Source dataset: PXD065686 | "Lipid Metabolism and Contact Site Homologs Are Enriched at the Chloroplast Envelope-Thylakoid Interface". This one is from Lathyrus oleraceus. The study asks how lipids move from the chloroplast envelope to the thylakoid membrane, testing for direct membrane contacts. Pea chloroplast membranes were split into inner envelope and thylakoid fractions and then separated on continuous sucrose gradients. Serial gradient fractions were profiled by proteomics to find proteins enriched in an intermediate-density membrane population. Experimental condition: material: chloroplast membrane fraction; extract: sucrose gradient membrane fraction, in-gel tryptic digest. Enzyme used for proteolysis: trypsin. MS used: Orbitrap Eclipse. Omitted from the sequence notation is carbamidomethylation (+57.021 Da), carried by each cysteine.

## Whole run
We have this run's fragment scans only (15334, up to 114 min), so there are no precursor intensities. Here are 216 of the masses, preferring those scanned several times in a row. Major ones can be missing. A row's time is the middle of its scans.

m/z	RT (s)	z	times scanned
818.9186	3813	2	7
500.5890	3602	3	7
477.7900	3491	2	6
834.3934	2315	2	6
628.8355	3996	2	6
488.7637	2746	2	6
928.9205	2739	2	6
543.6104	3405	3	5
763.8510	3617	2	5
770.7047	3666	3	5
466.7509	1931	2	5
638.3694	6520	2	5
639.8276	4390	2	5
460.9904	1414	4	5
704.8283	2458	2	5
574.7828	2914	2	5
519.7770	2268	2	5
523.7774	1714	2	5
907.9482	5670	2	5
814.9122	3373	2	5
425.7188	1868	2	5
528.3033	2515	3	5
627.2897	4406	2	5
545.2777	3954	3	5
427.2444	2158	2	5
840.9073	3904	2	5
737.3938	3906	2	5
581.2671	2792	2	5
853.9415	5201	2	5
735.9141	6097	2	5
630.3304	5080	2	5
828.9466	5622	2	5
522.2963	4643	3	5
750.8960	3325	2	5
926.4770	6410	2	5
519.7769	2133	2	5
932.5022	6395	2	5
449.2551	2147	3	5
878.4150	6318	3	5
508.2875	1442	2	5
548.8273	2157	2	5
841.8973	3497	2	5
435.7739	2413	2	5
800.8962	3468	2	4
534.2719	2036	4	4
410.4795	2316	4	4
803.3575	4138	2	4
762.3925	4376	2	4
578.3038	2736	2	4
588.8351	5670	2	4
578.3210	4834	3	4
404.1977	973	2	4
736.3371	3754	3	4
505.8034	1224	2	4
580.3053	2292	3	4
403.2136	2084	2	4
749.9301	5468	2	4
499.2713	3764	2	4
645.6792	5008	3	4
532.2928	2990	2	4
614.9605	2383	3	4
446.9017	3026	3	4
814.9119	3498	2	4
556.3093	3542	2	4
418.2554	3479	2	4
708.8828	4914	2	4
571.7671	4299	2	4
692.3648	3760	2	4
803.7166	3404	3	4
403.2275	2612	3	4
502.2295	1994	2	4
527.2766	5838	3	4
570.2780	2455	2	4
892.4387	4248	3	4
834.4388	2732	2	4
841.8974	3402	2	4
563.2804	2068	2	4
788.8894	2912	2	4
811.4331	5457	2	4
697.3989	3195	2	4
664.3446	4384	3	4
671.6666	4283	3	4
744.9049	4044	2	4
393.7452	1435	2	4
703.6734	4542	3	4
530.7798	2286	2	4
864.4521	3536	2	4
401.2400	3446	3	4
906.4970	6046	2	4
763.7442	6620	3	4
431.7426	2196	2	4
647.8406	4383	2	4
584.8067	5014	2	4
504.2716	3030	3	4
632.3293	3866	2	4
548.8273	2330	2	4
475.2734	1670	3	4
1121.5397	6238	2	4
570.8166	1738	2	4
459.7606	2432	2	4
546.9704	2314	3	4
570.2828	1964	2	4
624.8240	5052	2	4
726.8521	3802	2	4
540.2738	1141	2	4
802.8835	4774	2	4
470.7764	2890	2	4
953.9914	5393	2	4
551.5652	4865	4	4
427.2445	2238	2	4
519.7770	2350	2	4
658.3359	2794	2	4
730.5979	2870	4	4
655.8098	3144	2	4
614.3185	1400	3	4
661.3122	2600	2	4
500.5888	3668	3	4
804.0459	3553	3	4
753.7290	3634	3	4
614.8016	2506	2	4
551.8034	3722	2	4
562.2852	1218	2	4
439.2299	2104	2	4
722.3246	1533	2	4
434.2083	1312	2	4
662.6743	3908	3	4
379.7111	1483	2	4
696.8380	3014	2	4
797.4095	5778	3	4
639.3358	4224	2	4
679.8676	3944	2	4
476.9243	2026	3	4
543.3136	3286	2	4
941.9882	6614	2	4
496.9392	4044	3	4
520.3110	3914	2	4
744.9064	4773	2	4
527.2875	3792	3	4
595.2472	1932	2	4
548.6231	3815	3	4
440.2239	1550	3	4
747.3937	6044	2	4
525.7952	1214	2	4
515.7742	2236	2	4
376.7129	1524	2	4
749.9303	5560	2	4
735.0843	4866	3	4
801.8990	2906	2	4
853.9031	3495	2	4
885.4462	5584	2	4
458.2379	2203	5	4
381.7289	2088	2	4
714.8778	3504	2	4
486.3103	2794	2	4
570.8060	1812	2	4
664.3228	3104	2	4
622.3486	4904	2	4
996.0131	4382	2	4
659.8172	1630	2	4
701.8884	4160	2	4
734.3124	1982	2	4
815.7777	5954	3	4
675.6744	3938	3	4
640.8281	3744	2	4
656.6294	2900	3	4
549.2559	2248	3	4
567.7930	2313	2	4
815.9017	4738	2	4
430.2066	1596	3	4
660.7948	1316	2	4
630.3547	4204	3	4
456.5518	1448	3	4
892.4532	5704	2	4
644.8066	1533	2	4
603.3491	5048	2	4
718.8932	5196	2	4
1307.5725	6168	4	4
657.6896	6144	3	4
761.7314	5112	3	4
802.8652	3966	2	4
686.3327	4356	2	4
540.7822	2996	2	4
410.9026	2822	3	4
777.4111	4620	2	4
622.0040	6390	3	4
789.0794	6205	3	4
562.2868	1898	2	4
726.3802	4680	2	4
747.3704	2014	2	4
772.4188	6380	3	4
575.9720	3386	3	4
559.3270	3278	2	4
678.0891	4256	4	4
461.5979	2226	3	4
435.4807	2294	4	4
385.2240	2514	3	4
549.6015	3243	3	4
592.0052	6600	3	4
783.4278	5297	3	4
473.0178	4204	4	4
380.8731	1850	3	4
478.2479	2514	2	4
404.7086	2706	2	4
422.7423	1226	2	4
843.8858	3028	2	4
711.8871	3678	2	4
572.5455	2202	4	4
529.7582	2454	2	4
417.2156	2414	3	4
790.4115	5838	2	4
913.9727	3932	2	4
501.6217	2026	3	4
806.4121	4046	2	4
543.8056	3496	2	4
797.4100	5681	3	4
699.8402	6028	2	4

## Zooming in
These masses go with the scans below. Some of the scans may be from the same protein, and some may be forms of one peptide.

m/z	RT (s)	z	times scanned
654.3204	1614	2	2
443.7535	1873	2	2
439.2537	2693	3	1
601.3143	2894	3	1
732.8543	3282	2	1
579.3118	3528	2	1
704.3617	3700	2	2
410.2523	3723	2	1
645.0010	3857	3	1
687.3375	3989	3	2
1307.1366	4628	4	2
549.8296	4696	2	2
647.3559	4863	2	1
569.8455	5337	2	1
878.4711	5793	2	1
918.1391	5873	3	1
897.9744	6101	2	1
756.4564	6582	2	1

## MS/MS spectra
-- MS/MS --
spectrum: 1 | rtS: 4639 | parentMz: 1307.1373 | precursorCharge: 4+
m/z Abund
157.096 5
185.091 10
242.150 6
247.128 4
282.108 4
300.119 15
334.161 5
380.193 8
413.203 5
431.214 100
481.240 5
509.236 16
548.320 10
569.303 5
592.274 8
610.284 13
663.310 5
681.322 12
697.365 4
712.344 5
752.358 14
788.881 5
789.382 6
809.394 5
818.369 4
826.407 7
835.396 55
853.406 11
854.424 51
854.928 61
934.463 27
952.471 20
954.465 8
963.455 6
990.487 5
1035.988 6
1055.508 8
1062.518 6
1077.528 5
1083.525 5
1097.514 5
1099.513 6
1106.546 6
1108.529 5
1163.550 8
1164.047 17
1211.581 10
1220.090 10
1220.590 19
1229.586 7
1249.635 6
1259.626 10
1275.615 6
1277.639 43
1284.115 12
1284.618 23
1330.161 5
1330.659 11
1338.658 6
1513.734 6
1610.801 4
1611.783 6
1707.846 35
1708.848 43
Marked peaks: no ion series assigned
Best candidate: no peptide assigned

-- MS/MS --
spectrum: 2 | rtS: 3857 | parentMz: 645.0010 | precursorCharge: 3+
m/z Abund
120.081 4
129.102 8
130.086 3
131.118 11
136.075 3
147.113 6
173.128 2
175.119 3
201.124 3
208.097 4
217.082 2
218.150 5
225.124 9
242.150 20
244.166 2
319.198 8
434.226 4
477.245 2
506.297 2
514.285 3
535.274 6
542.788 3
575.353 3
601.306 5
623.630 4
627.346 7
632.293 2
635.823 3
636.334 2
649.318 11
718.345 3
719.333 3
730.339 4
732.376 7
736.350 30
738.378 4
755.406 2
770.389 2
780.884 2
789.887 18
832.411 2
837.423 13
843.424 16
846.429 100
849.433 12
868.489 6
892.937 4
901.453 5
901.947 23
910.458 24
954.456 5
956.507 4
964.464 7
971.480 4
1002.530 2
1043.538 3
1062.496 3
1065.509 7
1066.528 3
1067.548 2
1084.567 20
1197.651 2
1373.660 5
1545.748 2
Marked peaks: 147.113 y1 | 218.150 y2 | 319.198 y3 | 434.226 y4 | 535.274 y5 | 649.318 y6 | 736.350 y7 | 849.433 y8 | 964.464 y9 | 1065.509 y10 | 732.376 y13²⁺ | 789.887 y14²⁺ | 846.429 y15²⁺ | 910.458 y16²⁺ | 242.150 b2 | 868.489 b7 | 1084.567 b9 | 542.788 b9²⁺ | 1197.651 b10 | 129.102 y1-H2O | 130.086 y1-NH3 | 201.124 y2-NH3 | 632.293 y6-NH3 | 718.345 y7-H2O | 832.411 y8-NH3 | 780.884 y14-H2O²⁺ | 837.423 y15-H2O²⁺ | 901.453 y16-H2O²⁺ | 901.947 y16-NH3²⁺ | 225.124 b2-NH3 | 1067.548 b9-NH3 | 217.082 int TD
Best candidate: LQIDRLETDLSNTDTAK - 98%
Protein: MAR-binding filament-like protein 1-1 (KIW84_074473, A0A9D4ZZZ5)

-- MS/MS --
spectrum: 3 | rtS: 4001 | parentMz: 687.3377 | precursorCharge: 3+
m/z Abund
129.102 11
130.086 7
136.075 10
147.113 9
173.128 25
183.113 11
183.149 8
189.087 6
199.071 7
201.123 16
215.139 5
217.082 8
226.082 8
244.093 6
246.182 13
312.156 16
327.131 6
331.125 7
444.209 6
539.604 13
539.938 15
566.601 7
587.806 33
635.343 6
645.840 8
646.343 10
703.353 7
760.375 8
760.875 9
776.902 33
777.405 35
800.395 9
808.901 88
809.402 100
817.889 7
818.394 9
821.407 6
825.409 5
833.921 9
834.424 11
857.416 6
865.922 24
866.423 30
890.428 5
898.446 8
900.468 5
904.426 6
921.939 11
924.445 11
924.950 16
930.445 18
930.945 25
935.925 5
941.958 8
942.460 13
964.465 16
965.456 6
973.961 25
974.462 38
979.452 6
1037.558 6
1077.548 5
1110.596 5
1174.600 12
Marked peaks: 147.113 y1 | 246.182 y2 | 635.343 y5 | 645.840 y11²⁺ | 703.353 y12²⁺ | 760.375 y13²⁺ | 808.901 y14²⁺ | 865.922 y15²⁺ | 930.445 y16²⁺ | 973.961 y17²⁺ | 201.123 b2 | 444.209 b4 | 129.102 y1-H2O | 130.086 y1-NH3 | 776.902 y14-CH4SO²⁺ | 800.395 y14-NH3²⁺ | 833.921 y15-CH4SO²⁺ | 857.416 y15-NH3²⁺ | 898.446 y16-CH4SO²⁺ | 921.939 y16-NH3²⁺ | 941.958 y17-CH4SO²⁺ | 965.456 y17-NH3²⁺ | 183.113 b2-H2O | 312.156 b3-H2O | 760.875 b14-H2O²⁺ | 173.128 a2 | 327.131 int PND | 331.125 int SEN | 646.343 y11²⁺ 13C | 777.405 y14-CH4SO²⁺ 13C | 809.402 y14²⁺ 13C | 834.424 y15-CH4SO²⁺ 13C | 866.423 y15²⁺ 13C | 930.945 y16²⁺ 13C | 942.460 y17-CH4SO²⁺ 13C | 974.462 y17²⁺ 13C
Best candidate: LSENPNDAEALRDLM(ox)EVK - 99%
Protein: Chloroplast lumen common family protein (KIW84_031785, A0A9D5B0S9)

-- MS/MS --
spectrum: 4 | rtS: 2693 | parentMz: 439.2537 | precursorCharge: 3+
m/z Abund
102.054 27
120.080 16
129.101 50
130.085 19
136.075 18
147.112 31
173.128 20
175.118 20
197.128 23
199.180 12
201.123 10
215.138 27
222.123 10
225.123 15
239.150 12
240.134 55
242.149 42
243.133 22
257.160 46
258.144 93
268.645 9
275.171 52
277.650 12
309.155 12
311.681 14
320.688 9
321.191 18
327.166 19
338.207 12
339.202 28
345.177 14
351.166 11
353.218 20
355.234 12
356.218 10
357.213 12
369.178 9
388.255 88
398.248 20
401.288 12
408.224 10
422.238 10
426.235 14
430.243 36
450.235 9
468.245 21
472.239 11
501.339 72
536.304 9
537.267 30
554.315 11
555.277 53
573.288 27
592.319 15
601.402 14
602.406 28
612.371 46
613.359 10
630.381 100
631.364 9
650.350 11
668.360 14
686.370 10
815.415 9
Marked peaks: 147.112 y1 | 275.171 y2 | 388.255 y3 | 501.339 y4 | 630.381 y5 | 258.144 b2 | 357.213 b3 | 573.288 b5 | 686.370 b6 | 815.415 b7 | 129.101 y1-H2O | 130.085 y1-NH3 | 257.160 y2-H2O | 612.371 y5-H2O | 613.359 y5-NH3 | 240.134 b2-H2O | 339.202 b3-H2O | 468.245 b4-H2O | 555.277 b5-H2O | 668.360 b6-H2O | 102.054 a1 | 173.128 int SI-CO | 201.123 int SI | 215.138 int IE-CO | 225.123 int IE-H2O | 242.149 int LQ | 243.133 int IE | 338.207 int IEI-H2O | 355.234 int ILQ | 356.218 int IEI
Best candidate: EKVESIEILQK - 99%
Protein: MAR-binding filament-like protein 1-1 (KIW84_074473, A0A9D4ZZZ5)

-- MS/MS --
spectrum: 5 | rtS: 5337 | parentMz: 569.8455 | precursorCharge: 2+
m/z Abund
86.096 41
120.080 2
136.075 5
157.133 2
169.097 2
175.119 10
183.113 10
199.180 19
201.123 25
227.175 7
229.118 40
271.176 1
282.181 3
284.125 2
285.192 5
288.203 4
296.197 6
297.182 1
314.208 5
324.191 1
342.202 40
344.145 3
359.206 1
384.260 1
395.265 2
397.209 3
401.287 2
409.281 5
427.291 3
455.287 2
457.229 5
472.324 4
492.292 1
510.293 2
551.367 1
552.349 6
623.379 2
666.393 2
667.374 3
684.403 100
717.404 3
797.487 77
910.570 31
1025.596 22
Marked peaks: 175.119 y1 | 288.203 y2 | 401.287 y3 | 472.324 y4 | 285.192 y5²⁺ | 684.403 y6 | 797.487 y7 | 910.570 y8 | 1025.596 y9 | 229.118 b2 | 342.202 b3 | 455.287 b4 | 271.176 y2-NH3 | 384.260 y3-NH3 | 552.349 y5-NH3 | 666.393 y6-H2O | 324.191 b3-H2O | 201.123 a2 | 314.208 a3 | 427.291 a4 | 169.097 int PA | 199.180 int II-CO | 227.175 int II | 282.181 int PAL | 284.125 int DPA | 395.265 int PALL | 397.209 int IDPA | 457.229 int DIID | 86.096 Imm-L/I
Best candidate: LDIIDPALLR - 99%
Protein: Inactive ATP-dependent zinc metalloprotease FTSHI 4 (KIW84_051984, A0A9D4WMH4)

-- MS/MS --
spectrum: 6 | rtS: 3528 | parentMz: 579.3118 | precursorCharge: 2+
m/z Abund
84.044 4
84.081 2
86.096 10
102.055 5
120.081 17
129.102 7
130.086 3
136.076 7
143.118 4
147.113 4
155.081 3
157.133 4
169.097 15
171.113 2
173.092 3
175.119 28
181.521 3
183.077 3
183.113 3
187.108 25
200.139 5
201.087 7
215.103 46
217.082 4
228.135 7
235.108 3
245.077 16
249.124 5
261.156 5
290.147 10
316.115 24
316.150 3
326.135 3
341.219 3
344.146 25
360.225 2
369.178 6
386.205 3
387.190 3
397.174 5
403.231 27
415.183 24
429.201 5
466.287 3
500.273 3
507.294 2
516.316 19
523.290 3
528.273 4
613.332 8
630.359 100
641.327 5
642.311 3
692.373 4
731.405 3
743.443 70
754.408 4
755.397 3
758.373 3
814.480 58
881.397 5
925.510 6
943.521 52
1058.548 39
Marked peaks: 175.119 y1 | 290.147 y2 | 403.231 y3 | 516.316 y4 | 630.359 y5 | 743.443 y6 | 814.480 y7 | 943.521 y8 | 1058.548 y9 | 215.103 b2 | 344.146 b3 | 415.183 b4 | 528.273 b5 | 642.311 b6 | 755.397 b7 | 386.205 y3-NH3 | 613.332 y5-NH3 | 925.510 y8-H2O | 326.135 b3-H2O | 397.174 b4-H2O | 187.108 a2 | 316.150 a3 | 387.190 a4 | 500.273 a5 | 173.092 int EA-CO | 183.077 int EA-H2O | 200.139 int IN-CO | 201.087 int EA | 217.082 int DE-CO | 228.135 int IN | 245.077 int DE | 316.115 int DEA | 341.219 int INI | 429.201 int DEAI | 84.044 Imm-E-H2O | 86.096 Imm-L/I | 102.055 Imm-E
Best candidate: VDEAINIIDR - 99%
Protein: Chloroplast lumen common family protein (KIW84_031785, A0A9D5B0S9)

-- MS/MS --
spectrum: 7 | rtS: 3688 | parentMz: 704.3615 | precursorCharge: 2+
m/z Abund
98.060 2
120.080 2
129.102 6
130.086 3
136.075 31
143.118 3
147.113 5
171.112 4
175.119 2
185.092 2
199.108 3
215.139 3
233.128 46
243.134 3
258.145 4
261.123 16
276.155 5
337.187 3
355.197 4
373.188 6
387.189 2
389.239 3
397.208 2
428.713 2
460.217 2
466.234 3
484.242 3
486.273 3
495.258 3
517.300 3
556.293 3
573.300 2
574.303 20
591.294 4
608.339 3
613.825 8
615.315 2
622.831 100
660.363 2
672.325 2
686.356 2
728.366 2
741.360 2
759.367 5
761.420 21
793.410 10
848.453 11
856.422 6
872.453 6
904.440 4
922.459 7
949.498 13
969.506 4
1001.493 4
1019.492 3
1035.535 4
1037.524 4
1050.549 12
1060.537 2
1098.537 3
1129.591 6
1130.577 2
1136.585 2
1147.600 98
Marked peaks: 147.113 y1 | 276.155 y2 | 389.239 y3 | 517.300 y4 | 761.420 y6 | 848.453 y7 | 949.498 y8 | 1050.549 y9 | 1147.600 y10 | 574.303 y10²⁺ | 622.831 y11²⁺ | 261.123 b2 | 1019.492 b9 | 129.102 y1-H2O | 130.086 y1-NH3 | 258.145 y2-H2O | 1129.591 y10-H2O | 1130.577 y10-NH3 | 613.825 y11-H2O²⁺ | 233.128 a2 | 171.112 int PT-CO | 185.092 int SP | 199.108 int PT | 215.139 int IE-CO | 243.134 int IE | 373.188 int PFQ | 387.189 int PTTS | 397.208 int PPTT | 460.217 int SPFQ | 484.242 int PPTTS | 486.273 int PFQI | 615.315 int PFQIE | 120.080 Imm-F | 136.075 Imm-Y
Best candidate: YPPTTSPFQIEK - 99%
Protein: Phospholipid hydroperoxide glutathione peroxidase, chloroplastic (O24296)

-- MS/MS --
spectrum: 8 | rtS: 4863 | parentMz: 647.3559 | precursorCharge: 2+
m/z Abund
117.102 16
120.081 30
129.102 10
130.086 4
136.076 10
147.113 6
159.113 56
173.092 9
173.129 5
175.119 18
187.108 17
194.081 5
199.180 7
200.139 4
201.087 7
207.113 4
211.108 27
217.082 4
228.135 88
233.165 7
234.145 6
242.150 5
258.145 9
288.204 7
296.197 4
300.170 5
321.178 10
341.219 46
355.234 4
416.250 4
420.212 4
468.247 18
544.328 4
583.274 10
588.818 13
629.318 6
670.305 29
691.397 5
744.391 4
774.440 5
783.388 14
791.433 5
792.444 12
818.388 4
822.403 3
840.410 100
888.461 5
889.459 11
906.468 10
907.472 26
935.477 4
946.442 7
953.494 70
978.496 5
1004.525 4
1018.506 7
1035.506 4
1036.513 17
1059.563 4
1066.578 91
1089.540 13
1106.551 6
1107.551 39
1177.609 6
Marked peaks: 147.113 y1 | 234.145 y2 | 321.178 y3 | 468.247 y4 | 583.274 y5 | 670.305 y6 | 783.388 y7 | 840.410 y8 | 953.494 y9 | 1066.578 y10 | 228.135 b2 | 341.219 b3 | 129.102 y1-H2O | 130.086 y1-NH3 | 822.403 y8-H2O | 935.477 y9-H2O | 1177.609 y11-NH3 | 588.818 y11-H2O²⁺ | 211.108 b2-NH3 | 200.139 a2 | 242.150 int QL | 258.145 int GLS | 355.234 int QLL | 120.081 Imm-F
Best candidate: VQLLGLSDFSSK - 99%
Protein: Uncharacterized protein (KIW84_033593, A0A9D4XYY3)

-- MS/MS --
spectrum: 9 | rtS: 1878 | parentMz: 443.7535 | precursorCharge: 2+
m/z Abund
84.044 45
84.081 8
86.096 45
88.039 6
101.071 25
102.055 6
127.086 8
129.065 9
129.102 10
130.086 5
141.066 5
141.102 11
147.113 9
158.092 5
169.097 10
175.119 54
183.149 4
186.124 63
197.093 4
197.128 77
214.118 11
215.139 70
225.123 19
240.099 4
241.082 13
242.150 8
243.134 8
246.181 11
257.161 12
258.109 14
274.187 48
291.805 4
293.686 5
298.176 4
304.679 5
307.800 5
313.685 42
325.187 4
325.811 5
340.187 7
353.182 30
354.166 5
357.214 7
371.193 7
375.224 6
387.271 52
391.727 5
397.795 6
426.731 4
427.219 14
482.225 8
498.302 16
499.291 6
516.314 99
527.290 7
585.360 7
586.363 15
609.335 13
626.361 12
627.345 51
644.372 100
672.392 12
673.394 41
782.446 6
Marked peaks: 175.119 y1 | 274.187 y2 | 387.271 y3 | 516.314 y4 | 644.372 y5 | 243.134 b2 | 371.193 b3 | 158.092 y1-NH3 | 257.161 y2-NH3 | 498.302 y4-H2O | 499.291 y4-NH3 | 626.361 y5-H2O | 627.345 y5-NH3 | 313.685 y5-H2O²⁺ | 225.123 b2-H2O | 353.182 b3-H2O | 354.166 b3-NH3 | 482.225 b4-H2O | 102.055 a1 | 215.139 a2 | 240.099 int QE-H2O | 242.150 int LQ | 258.109 int QE | 84.044 Imm-E-H2O | 86.096 Imm-L/I | 101.071 Imm-Q
Best candidate: ELQEIVR - 50% or ELQELVR - 50%
I/L variants: identical fragment masses.
Protein: Inactive ATP-dependent zinc metalloprotease FTSHI 4 (KIW84_051984, A0A9D4WMH4)

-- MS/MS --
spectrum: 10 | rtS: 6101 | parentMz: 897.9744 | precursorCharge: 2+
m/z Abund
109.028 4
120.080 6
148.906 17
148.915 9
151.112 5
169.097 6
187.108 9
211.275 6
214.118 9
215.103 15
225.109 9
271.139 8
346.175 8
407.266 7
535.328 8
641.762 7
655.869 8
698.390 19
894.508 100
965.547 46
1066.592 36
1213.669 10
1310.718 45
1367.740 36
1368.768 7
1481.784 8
Marked peaks: 407.266 y3 | 535.328 y4 | 698.390 y5 | 894.508 y7 | 965.547 y8 | 1066.592 y9 | 1213.669 y10 | 1310.718 y11 | 655.869 y11²⁺ | 1367.740 y12 | 1481.784 y13 | 215.103 b2 | 187.108 a2 | 169.097 int AP | 214.118 int VN | 271.139 int VNG | 346.175 int PFT | 120.080 Imm-F
Best candidate: VDVNGPFTAPVYQFLK - 99%
Protein: Phospholipid hydroperoxide glutathione peroxidase, chloroplastic (O24296)

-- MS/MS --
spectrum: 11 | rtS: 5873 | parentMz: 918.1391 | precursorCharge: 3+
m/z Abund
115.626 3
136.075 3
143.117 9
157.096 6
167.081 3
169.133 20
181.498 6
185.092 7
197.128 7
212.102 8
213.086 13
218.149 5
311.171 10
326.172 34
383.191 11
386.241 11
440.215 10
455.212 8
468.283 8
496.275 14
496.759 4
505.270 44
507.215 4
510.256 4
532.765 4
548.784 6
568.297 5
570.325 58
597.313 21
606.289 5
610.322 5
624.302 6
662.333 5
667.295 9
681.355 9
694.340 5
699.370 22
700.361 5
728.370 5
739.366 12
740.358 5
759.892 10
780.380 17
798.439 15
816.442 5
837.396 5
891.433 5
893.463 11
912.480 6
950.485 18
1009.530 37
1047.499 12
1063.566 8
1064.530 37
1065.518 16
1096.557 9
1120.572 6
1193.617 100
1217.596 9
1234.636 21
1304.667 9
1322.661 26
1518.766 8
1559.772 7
Marked peaks: 218.149 y2 | 386.241 y4 | 570.325 y6 | 699.370 y7 | 798.439 y8 | 912.480 y9 | 1009.530 y10 | 505.270 y10²⁺ | 1096.557 y11 | 548.784 y11²⁺ | 1193.617 y12 | 597.313 y12²⁺ | 1322.661 y13 | 1518.766 y15 | 759.892 y15²⁺ | 383.191 b4 | 496.275 b5 | 837.396 b8 | 950.485 b9 | 1063.566 b10 | 1120.572 b11 | 1234.636 b12 | 1559.772 b15 | 681.355 y7-H2O | 496.759 y10-NH3²⁺ | 1304.667 y13-H2O | 893.463 y18-NH3²⁺ | 1217.596 b12-NH3 | 143.117 a2 | 468.283 a5 | 157.096 int PS-CO | 167.081 int PS-H2O | 169.133 int PV-CO | 185.092 int PS | 197.128 int PV | 212.102 int NP | 213.086 int PD | 311.171 int NPV | 326.172 int IPD | 440.215 int NPVE | 455.212 int LPDE | 510.256 int PVEPS | 568.297 int PDELL | 624.302 int PSPNVE | 667.295 int PDLPDE
Best candidate: GIPDLPDELLGNPVEPSPNVEPSPAAK - 99%
Protein: allene-oxide cyclase (KIW84_022864, A0A9D4YFX7)

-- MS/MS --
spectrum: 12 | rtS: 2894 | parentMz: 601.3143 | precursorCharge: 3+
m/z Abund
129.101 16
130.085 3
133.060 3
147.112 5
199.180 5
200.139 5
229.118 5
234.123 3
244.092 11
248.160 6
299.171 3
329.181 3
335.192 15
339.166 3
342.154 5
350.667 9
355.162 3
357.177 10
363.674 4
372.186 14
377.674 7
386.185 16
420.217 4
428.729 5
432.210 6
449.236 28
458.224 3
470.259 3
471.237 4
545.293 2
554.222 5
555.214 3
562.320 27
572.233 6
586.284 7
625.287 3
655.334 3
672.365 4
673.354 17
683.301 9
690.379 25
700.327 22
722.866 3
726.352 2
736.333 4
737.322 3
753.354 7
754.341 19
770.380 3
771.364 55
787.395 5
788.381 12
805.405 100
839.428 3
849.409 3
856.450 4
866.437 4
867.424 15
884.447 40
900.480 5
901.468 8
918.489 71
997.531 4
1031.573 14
Marked peaks: 147.112 y1 | 248.160 y2 | 335.192 y3 | 449.236 y4 | 562.320 y5 | 690.379 y6 | 805.405 y7 | 918.489 y8 | 1031.573 y9 | 200.139 b2 | 329.181 b3 | 458.224 b4 | 586.284 b5 | 700.327 b6 | 350.667 b6²⁺ | 771.364 b7 | 386.185 b7²⁺ | 884.447 b8 | 997.531 b9 | 129.101 y1-H2O | 130.085 y1-NH3 | 432.210 y4-NH3 | 545.293 y5-NH3 | 672.365 y6-H2O | 673.354 y6-NH3 | 787.395 y7-H2O | 788.381 y7-NH3 | 900.480 y8-H2O | 901.468 y8-NH3 | 683.301 b6-NH3 | 342.154 b6-NH3²⁺ | 753.354 b7-H2O | 754.341 b7-NH3 | 377.674 b7-NH3²⁺ | 866.437 b8-H2O | 867.424 b8-NH3 | 856.450 a8 | 229.118 int ID | 244.092 int DQ | 299.171 int NAL | 357.177 int IDQ | 470.259 int LIDQ
Best candidate: AKEEQNALIDQLNSTK - 99%
Protein: MAR-binding filament-like protein 1-1 (KIW84_074473, A0A9D4ZZZ5)

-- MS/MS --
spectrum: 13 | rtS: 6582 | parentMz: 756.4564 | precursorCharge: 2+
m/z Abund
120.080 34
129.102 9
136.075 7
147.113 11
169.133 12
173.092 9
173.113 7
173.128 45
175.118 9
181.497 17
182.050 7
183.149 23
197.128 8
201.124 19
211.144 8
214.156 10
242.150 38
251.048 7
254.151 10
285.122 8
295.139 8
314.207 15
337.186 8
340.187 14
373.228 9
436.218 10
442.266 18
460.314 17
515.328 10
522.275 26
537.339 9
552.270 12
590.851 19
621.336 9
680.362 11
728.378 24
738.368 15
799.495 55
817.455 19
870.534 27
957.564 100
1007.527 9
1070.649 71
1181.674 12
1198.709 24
Marked peaks: 147.113 y1 | 460.314 y4 | 799.495 y7 | 870.534 y8 | 957.564 y9 | 1070.649 y10 | 1198.709 y11 | 201.124 b2 | 314.207 b3 | 442.266 b4 | 129.102 y1-H2O | 1181.674 y11-NH3 | 590.851 y11-H2O²⁺ | 537.339 b5-H2O | 173.128 a2 | 183.149 int PL-CO | 211.144 int PL | 214.156 int LQ-CO | 242.150 int LQ | 340.187 int PLE
Best candidate: SLLQLSAPLESLIK - 99%
Protein: a variant or close relative of LETM1-like protein (KIW84_062264, A0A9D4W7Y5)

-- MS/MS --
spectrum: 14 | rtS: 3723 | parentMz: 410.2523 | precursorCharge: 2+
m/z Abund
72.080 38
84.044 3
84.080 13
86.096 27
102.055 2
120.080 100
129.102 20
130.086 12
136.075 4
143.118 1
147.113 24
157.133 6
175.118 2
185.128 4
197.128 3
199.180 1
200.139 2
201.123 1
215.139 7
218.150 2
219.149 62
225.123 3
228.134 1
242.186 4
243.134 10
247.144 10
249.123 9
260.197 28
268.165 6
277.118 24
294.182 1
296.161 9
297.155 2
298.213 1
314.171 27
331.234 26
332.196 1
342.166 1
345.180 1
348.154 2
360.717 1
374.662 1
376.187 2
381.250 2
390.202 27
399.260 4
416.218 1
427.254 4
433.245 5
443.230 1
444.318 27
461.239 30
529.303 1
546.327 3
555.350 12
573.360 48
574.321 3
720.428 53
Marked peaks: 147.113 y1 | 260.197 y2 | 331.234 y3 | 444.318 y4 | 573.360 y5 | 720.428 y6 | 360.717 y6²⁺ | 247.144 b2 | 376.187 b3 | 129.102 y1-H2O | 130.086 y1-NH3 | 242.186 y2-H2O | 555.350 y5-H2O | 219.149 a2 | 157.133 int LA-CO | 185.128 int LA | 215.139 int EL-CO | 225.123 int EL-H2O | 243.134 int EL | 249.123 int FE-CO | 277.118 int FE | 296.161 int ELA-H2O | 298.213 int LAI | 314.171 int ELA | 390.202 int FEL | 427.254 int ELAI | 461.239 int FELA | 72.080 Imm-V | 84.044 Imm-E-H2O | 84.080 Imm-K-NH3 | 86.096 Imm-L/I | 102.055 Imm-E | 120.080 Imm-F
Best candidate: VFELAIK - 99%
Protein: LETM1-like protein (KIW84_062264, A0A9D4W7Y5)

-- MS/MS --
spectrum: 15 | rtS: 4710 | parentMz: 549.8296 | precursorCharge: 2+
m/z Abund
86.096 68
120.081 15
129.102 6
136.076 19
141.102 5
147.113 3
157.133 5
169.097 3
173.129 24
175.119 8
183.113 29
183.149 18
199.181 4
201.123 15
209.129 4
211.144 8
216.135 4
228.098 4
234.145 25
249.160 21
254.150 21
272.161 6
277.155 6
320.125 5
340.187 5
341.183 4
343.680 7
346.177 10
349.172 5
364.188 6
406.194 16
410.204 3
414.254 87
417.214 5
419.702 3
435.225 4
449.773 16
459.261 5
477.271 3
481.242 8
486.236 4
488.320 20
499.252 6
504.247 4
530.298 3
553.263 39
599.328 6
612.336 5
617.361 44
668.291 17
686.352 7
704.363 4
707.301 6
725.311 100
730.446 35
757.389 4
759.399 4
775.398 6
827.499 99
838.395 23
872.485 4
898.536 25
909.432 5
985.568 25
Marked peaks: 175.119 y1 | 488.320 y4 | 617.361 y5 | 730.446 y6 | 827.499 y7 | 414.254 y7²⁺ | 898.536 y8 | 449.773 y8²⁺ | 985.568 y9 | 201.123 b2 | 272.161 b3 | 183.113 b2-H2O | 254.150 b3-H2O | 173.129 a2 | 141.102 int AP-CO | 169.097 int AP | 183.149 int PL-CO | 211.144 int PL | 340.187 int PLE | 86.096 Imm-L/I
Best candidate: LSAPLESLIR - 99%
Protein: LETM1-like protein (KIW84_062264, A0A9D4W7Y5)

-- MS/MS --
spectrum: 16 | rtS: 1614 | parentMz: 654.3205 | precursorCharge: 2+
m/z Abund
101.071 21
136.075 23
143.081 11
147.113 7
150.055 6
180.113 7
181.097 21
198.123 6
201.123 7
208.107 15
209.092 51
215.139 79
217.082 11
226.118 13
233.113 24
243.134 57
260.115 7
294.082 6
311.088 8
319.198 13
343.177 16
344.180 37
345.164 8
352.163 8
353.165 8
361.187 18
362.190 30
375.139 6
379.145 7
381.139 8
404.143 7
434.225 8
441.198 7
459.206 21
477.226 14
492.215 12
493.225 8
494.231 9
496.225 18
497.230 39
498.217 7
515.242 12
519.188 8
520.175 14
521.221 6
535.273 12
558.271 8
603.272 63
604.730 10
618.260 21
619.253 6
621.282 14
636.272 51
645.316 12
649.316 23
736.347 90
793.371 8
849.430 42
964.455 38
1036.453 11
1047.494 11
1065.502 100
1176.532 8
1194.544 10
Relative to scan 2, the neutral mass is about 625.35 Da lighter. The peaks in common include scan 2's y3, y4, y5, y6, y7, y8, y9 and y10. Moved by the same mass: that scan's b7 to 243.134 (b2 here), b9 to 459.206 (b4 here).
Marked peaks: 147.113 y1 | 319.198 y3 | 434.225 y4 | 535.273 y5 | 649.316 y6 | 736.347 y7 | 849.430 y8 | 964.455 y9 | 1065.502 y10 | 1194.544 y11 | 243.134 b2 | 344.180 b3 | 459.206 b4 | 201.123 y2-NH3 | 1047.494 y10-H2O | 1176.532 y11-H2O | 441.198 b4-H2O | 215.139 a2 | 645.316 prec-H2O²⁺ | 217.082 int TD
Best candidate: LETDLSNTDTAK - 99%
Protein: MAR-binding filament-like protein 1-1 (KIW84_074473, A0A9D4ZZZ5)

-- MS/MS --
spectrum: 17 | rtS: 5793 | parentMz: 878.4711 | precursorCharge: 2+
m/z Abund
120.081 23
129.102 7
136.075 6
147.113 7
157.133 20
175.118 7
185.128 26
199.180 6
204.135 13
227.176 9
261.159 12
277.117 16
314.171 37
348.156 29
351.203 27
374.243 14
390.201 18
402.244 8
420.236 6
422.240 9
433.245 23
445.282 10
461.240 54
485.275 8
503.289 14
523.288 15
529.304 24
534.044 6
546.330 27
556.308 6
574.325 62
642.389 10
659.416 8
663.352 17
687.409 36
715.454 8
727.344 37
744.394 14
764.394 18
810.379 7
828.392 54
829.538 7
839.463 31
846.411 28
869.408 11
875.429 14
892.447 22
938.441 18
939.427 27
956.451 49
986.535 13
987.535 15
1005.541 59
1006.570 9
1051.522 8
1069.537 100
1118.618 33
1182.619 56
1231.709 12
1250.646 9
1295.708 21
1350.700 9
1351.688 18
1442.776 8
Marked peaks: 147.113 y1 | 204.135 y2 | 351.203 y3 | 422.240 y4 | 523.288 y5 | 727.344 y7 | 828.392 y8 | 956.451 y9 | 1069.537 y10 | 1182.619 y11 | 1295.708 y12 | 1442.776 y13 | 185.128 b2 | 314.171 b3 | 461.240 b4 | 574.325 b5 | 687.409 b6 | 129.102 y1-H2O | 663.352 y7-CH4SO | 764.394 y8-CH4SO | 810.379 y8-H2O | 938.441 y9-H2O | 939.427 y9-NH3 | 1005.541 y10-CH4SO | 1051.522 y10-H2O | 1118.618 y11-CH4SO | 1231.709 y12-CH4SO | 157.133 a2 | 433.245 a4 | 546.330 a5 | 659.416 a6 | 199.180 int LI-CO | 227.176 int LI | 261.159 int FL | 277.117 int EF | 348.156 int AEF | 374.243 int FLI | 390.201 int EFL | 503.289 int EFLI | 120.081 Imm-F
Best candidate: LAEFLILQTGM(ox)TAFGK - 99%
Protein: Inactive ATP-dependent zinc metalloprotease FTSHI 4 (KIW84_051984, A0A9D4WMH4)

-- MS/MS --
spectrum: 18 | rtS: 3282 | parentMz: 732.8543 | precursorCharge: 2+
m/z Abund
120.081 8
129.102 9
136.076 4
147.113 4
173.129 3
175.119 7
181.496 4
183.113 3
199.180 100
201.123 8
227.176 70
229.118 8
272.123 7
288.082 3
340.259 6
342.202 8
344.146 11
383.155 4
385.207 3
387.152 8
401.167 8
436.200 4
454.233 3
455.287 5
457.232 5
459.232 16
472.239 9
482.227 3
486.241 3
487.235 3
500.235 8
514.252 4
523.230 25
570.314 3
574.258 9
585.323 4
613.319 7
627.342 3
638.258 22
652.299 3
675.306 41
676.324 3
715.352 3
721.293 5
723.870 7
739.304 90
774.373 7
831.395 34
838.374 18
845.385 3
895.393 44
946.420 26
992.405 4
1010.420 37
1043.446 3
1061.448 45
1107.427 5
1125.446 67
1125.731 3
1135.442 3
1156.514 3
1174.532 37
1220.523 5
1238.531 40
Marked peaks: 175.119 y1 | 436.200 y3 | 523.230 y4 | 638.258 y5 | 739.304 y6 | 838.374 y7 | 895.393 y8 | 1010.420 y9 | 1125.446 y10 | 1238.531 y11 | 227.176 b2 | 340.259 b3 | 455.287 b4 | 570.314 b5 | 459.232 y4-CH4SO | 574.258 y5-CH4SO | 675.306 y6-CH4SO | 721.293 y6-H2O | 774.373 y7-CH4SO | 831.395 y8-CH4SO | 946.420 y9-CH4SO | 992.405 y9-H2O | 1061.448 y10-CH4SO | 1174.532 y11-CH4SO | 1220.523 y11-H2O | 199.180 a2 | 173.129 int VT-CO | 183.113 int VT-H2O | 201.123 int VT | 229.118 int LD | 272.123 int DGV | 288.082 int DDG | 342.202 int LLD | 344.146 int LDD | 387.152 int DDGV | 401.167 int LDDG | 457.232 int LLDD
Best candidate: LLLDDGVTDSNM(ox)R - 99%
Protein: mTERF protein (KIW84_014277, A0A9D5BMJ9)

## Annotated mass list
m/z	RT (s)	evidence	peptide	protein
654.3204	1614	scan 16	LETDLSNTDTAK	MAR-binding filament-like protein 1-1 (A0A9D4ZZZ5)
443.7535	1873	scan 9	ELQEIVR (I or L uncertain)	Inactive ATP-dependent zinc metalloprotease FTSHI 4 (A0A9D4WMH4)
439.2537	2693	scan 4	EKVESIEILQK	MAR-binding filament-like protein 1-1 (A0A9D4ZZZ5)
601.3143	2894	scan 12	AKEEQNALIDQLNSTK	MAR-binding filament-like protein 1-1 (A0A9D4ZZZ5)
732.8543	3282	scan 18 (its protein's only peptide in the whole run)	LLLDDGVTDSNM(ox)R	mTERF protein (A0A9D5BMJ9) (rests on one peptide)
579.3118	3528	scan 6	VDEAINIIDR	Chloroplast lumen common family protein (A0A9D5B0S9)
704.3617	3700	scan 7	YPPTTSPFQIEK	Phospholipid hydroperoxide glutathione peroxidase, chloroplastic (O24296)
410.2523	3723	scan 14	VFELAIK	LETM1-like protein (A0A9D4W7Y5)
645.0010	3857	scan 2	LQIDRLETDLSNTDTAK	MAR-binding filament-like protein 1-1 (A0A9D4ZZZ5)
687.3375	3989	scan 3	LSENPNDAEALRDLM(ox)EVK	Chloroplast lumen common family protein (A0A9D5B0S9)
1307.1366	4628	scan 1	not assigned	-
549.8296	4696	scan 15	LSAPLESLIR	LETM1-like protein (A0A9D4W7Y5)
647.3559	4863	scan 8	VQLLGLSDFSSK	Uncharacterized protein (A0A9D4XYY3)
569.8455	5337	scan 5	LDIIDPALLR	Inactive ATP-dependent zinc metalloprotease FTSHI 4 (A0A9D4WMH4)
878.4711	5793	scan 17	LAEFLILQTGM(ox)TAFGK	Inactive ATP-dependent zinc metalloprotease FTSHI 4 (A0A9D4WMH4)
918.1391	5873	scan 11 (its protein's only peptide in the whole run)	GIPDLPDELLGNPVEPSPNVEPSPAAK	allene-oxide cyclase (A0A9D4YFX7) (rests on one peptide)
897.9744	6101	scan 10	VDVNGPFTAPVYQFLK	Phospholipid hydroperoxide glutathione peroxidase, chloroplastic (O24296)
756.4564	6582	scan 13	SLLQLSAPLESLIK	a variant or close relative of LETM1-like protein (A0A9D4W7Y5)

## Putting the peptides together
- Scans 2, 4, 12 and 16: 4 peptides of MAR-binding filament-like protein 1-1 (KIW84_074473, A0A9D4ZZZ5). These scans cover residues 293-308, 330-346 and 355-365 of its 829 residues.
- Scans 3 and 6: 2 peptides of Chloroplast lumen common family protein (KIW84_031785, A0A9D5B0S9). These scans cover residues 138-155 and 161-170 of its 357 residues.
- Scans 5, 9 and 17: 3 peptides of Inactive ATP-dependent zinc metalloprotease FTSHI 4 (KIW84_051984, A0A9D4WMH4). These scans cover residues 314-320, 453-462 and 659-674 of its 842 residues.
- Scans 7 and 10: 2 peptides of Phospholipid hydroperoxide glutathione peroxidase, chloroplastic (O24296). These scans cover residues 172-187 and 217-228 of its 236 residues.
- Scans 13, 14 and 15: 3 peptides of LETM1-like protein (KIW84_062264, A0A9D4W7Y5) or of its close relatives.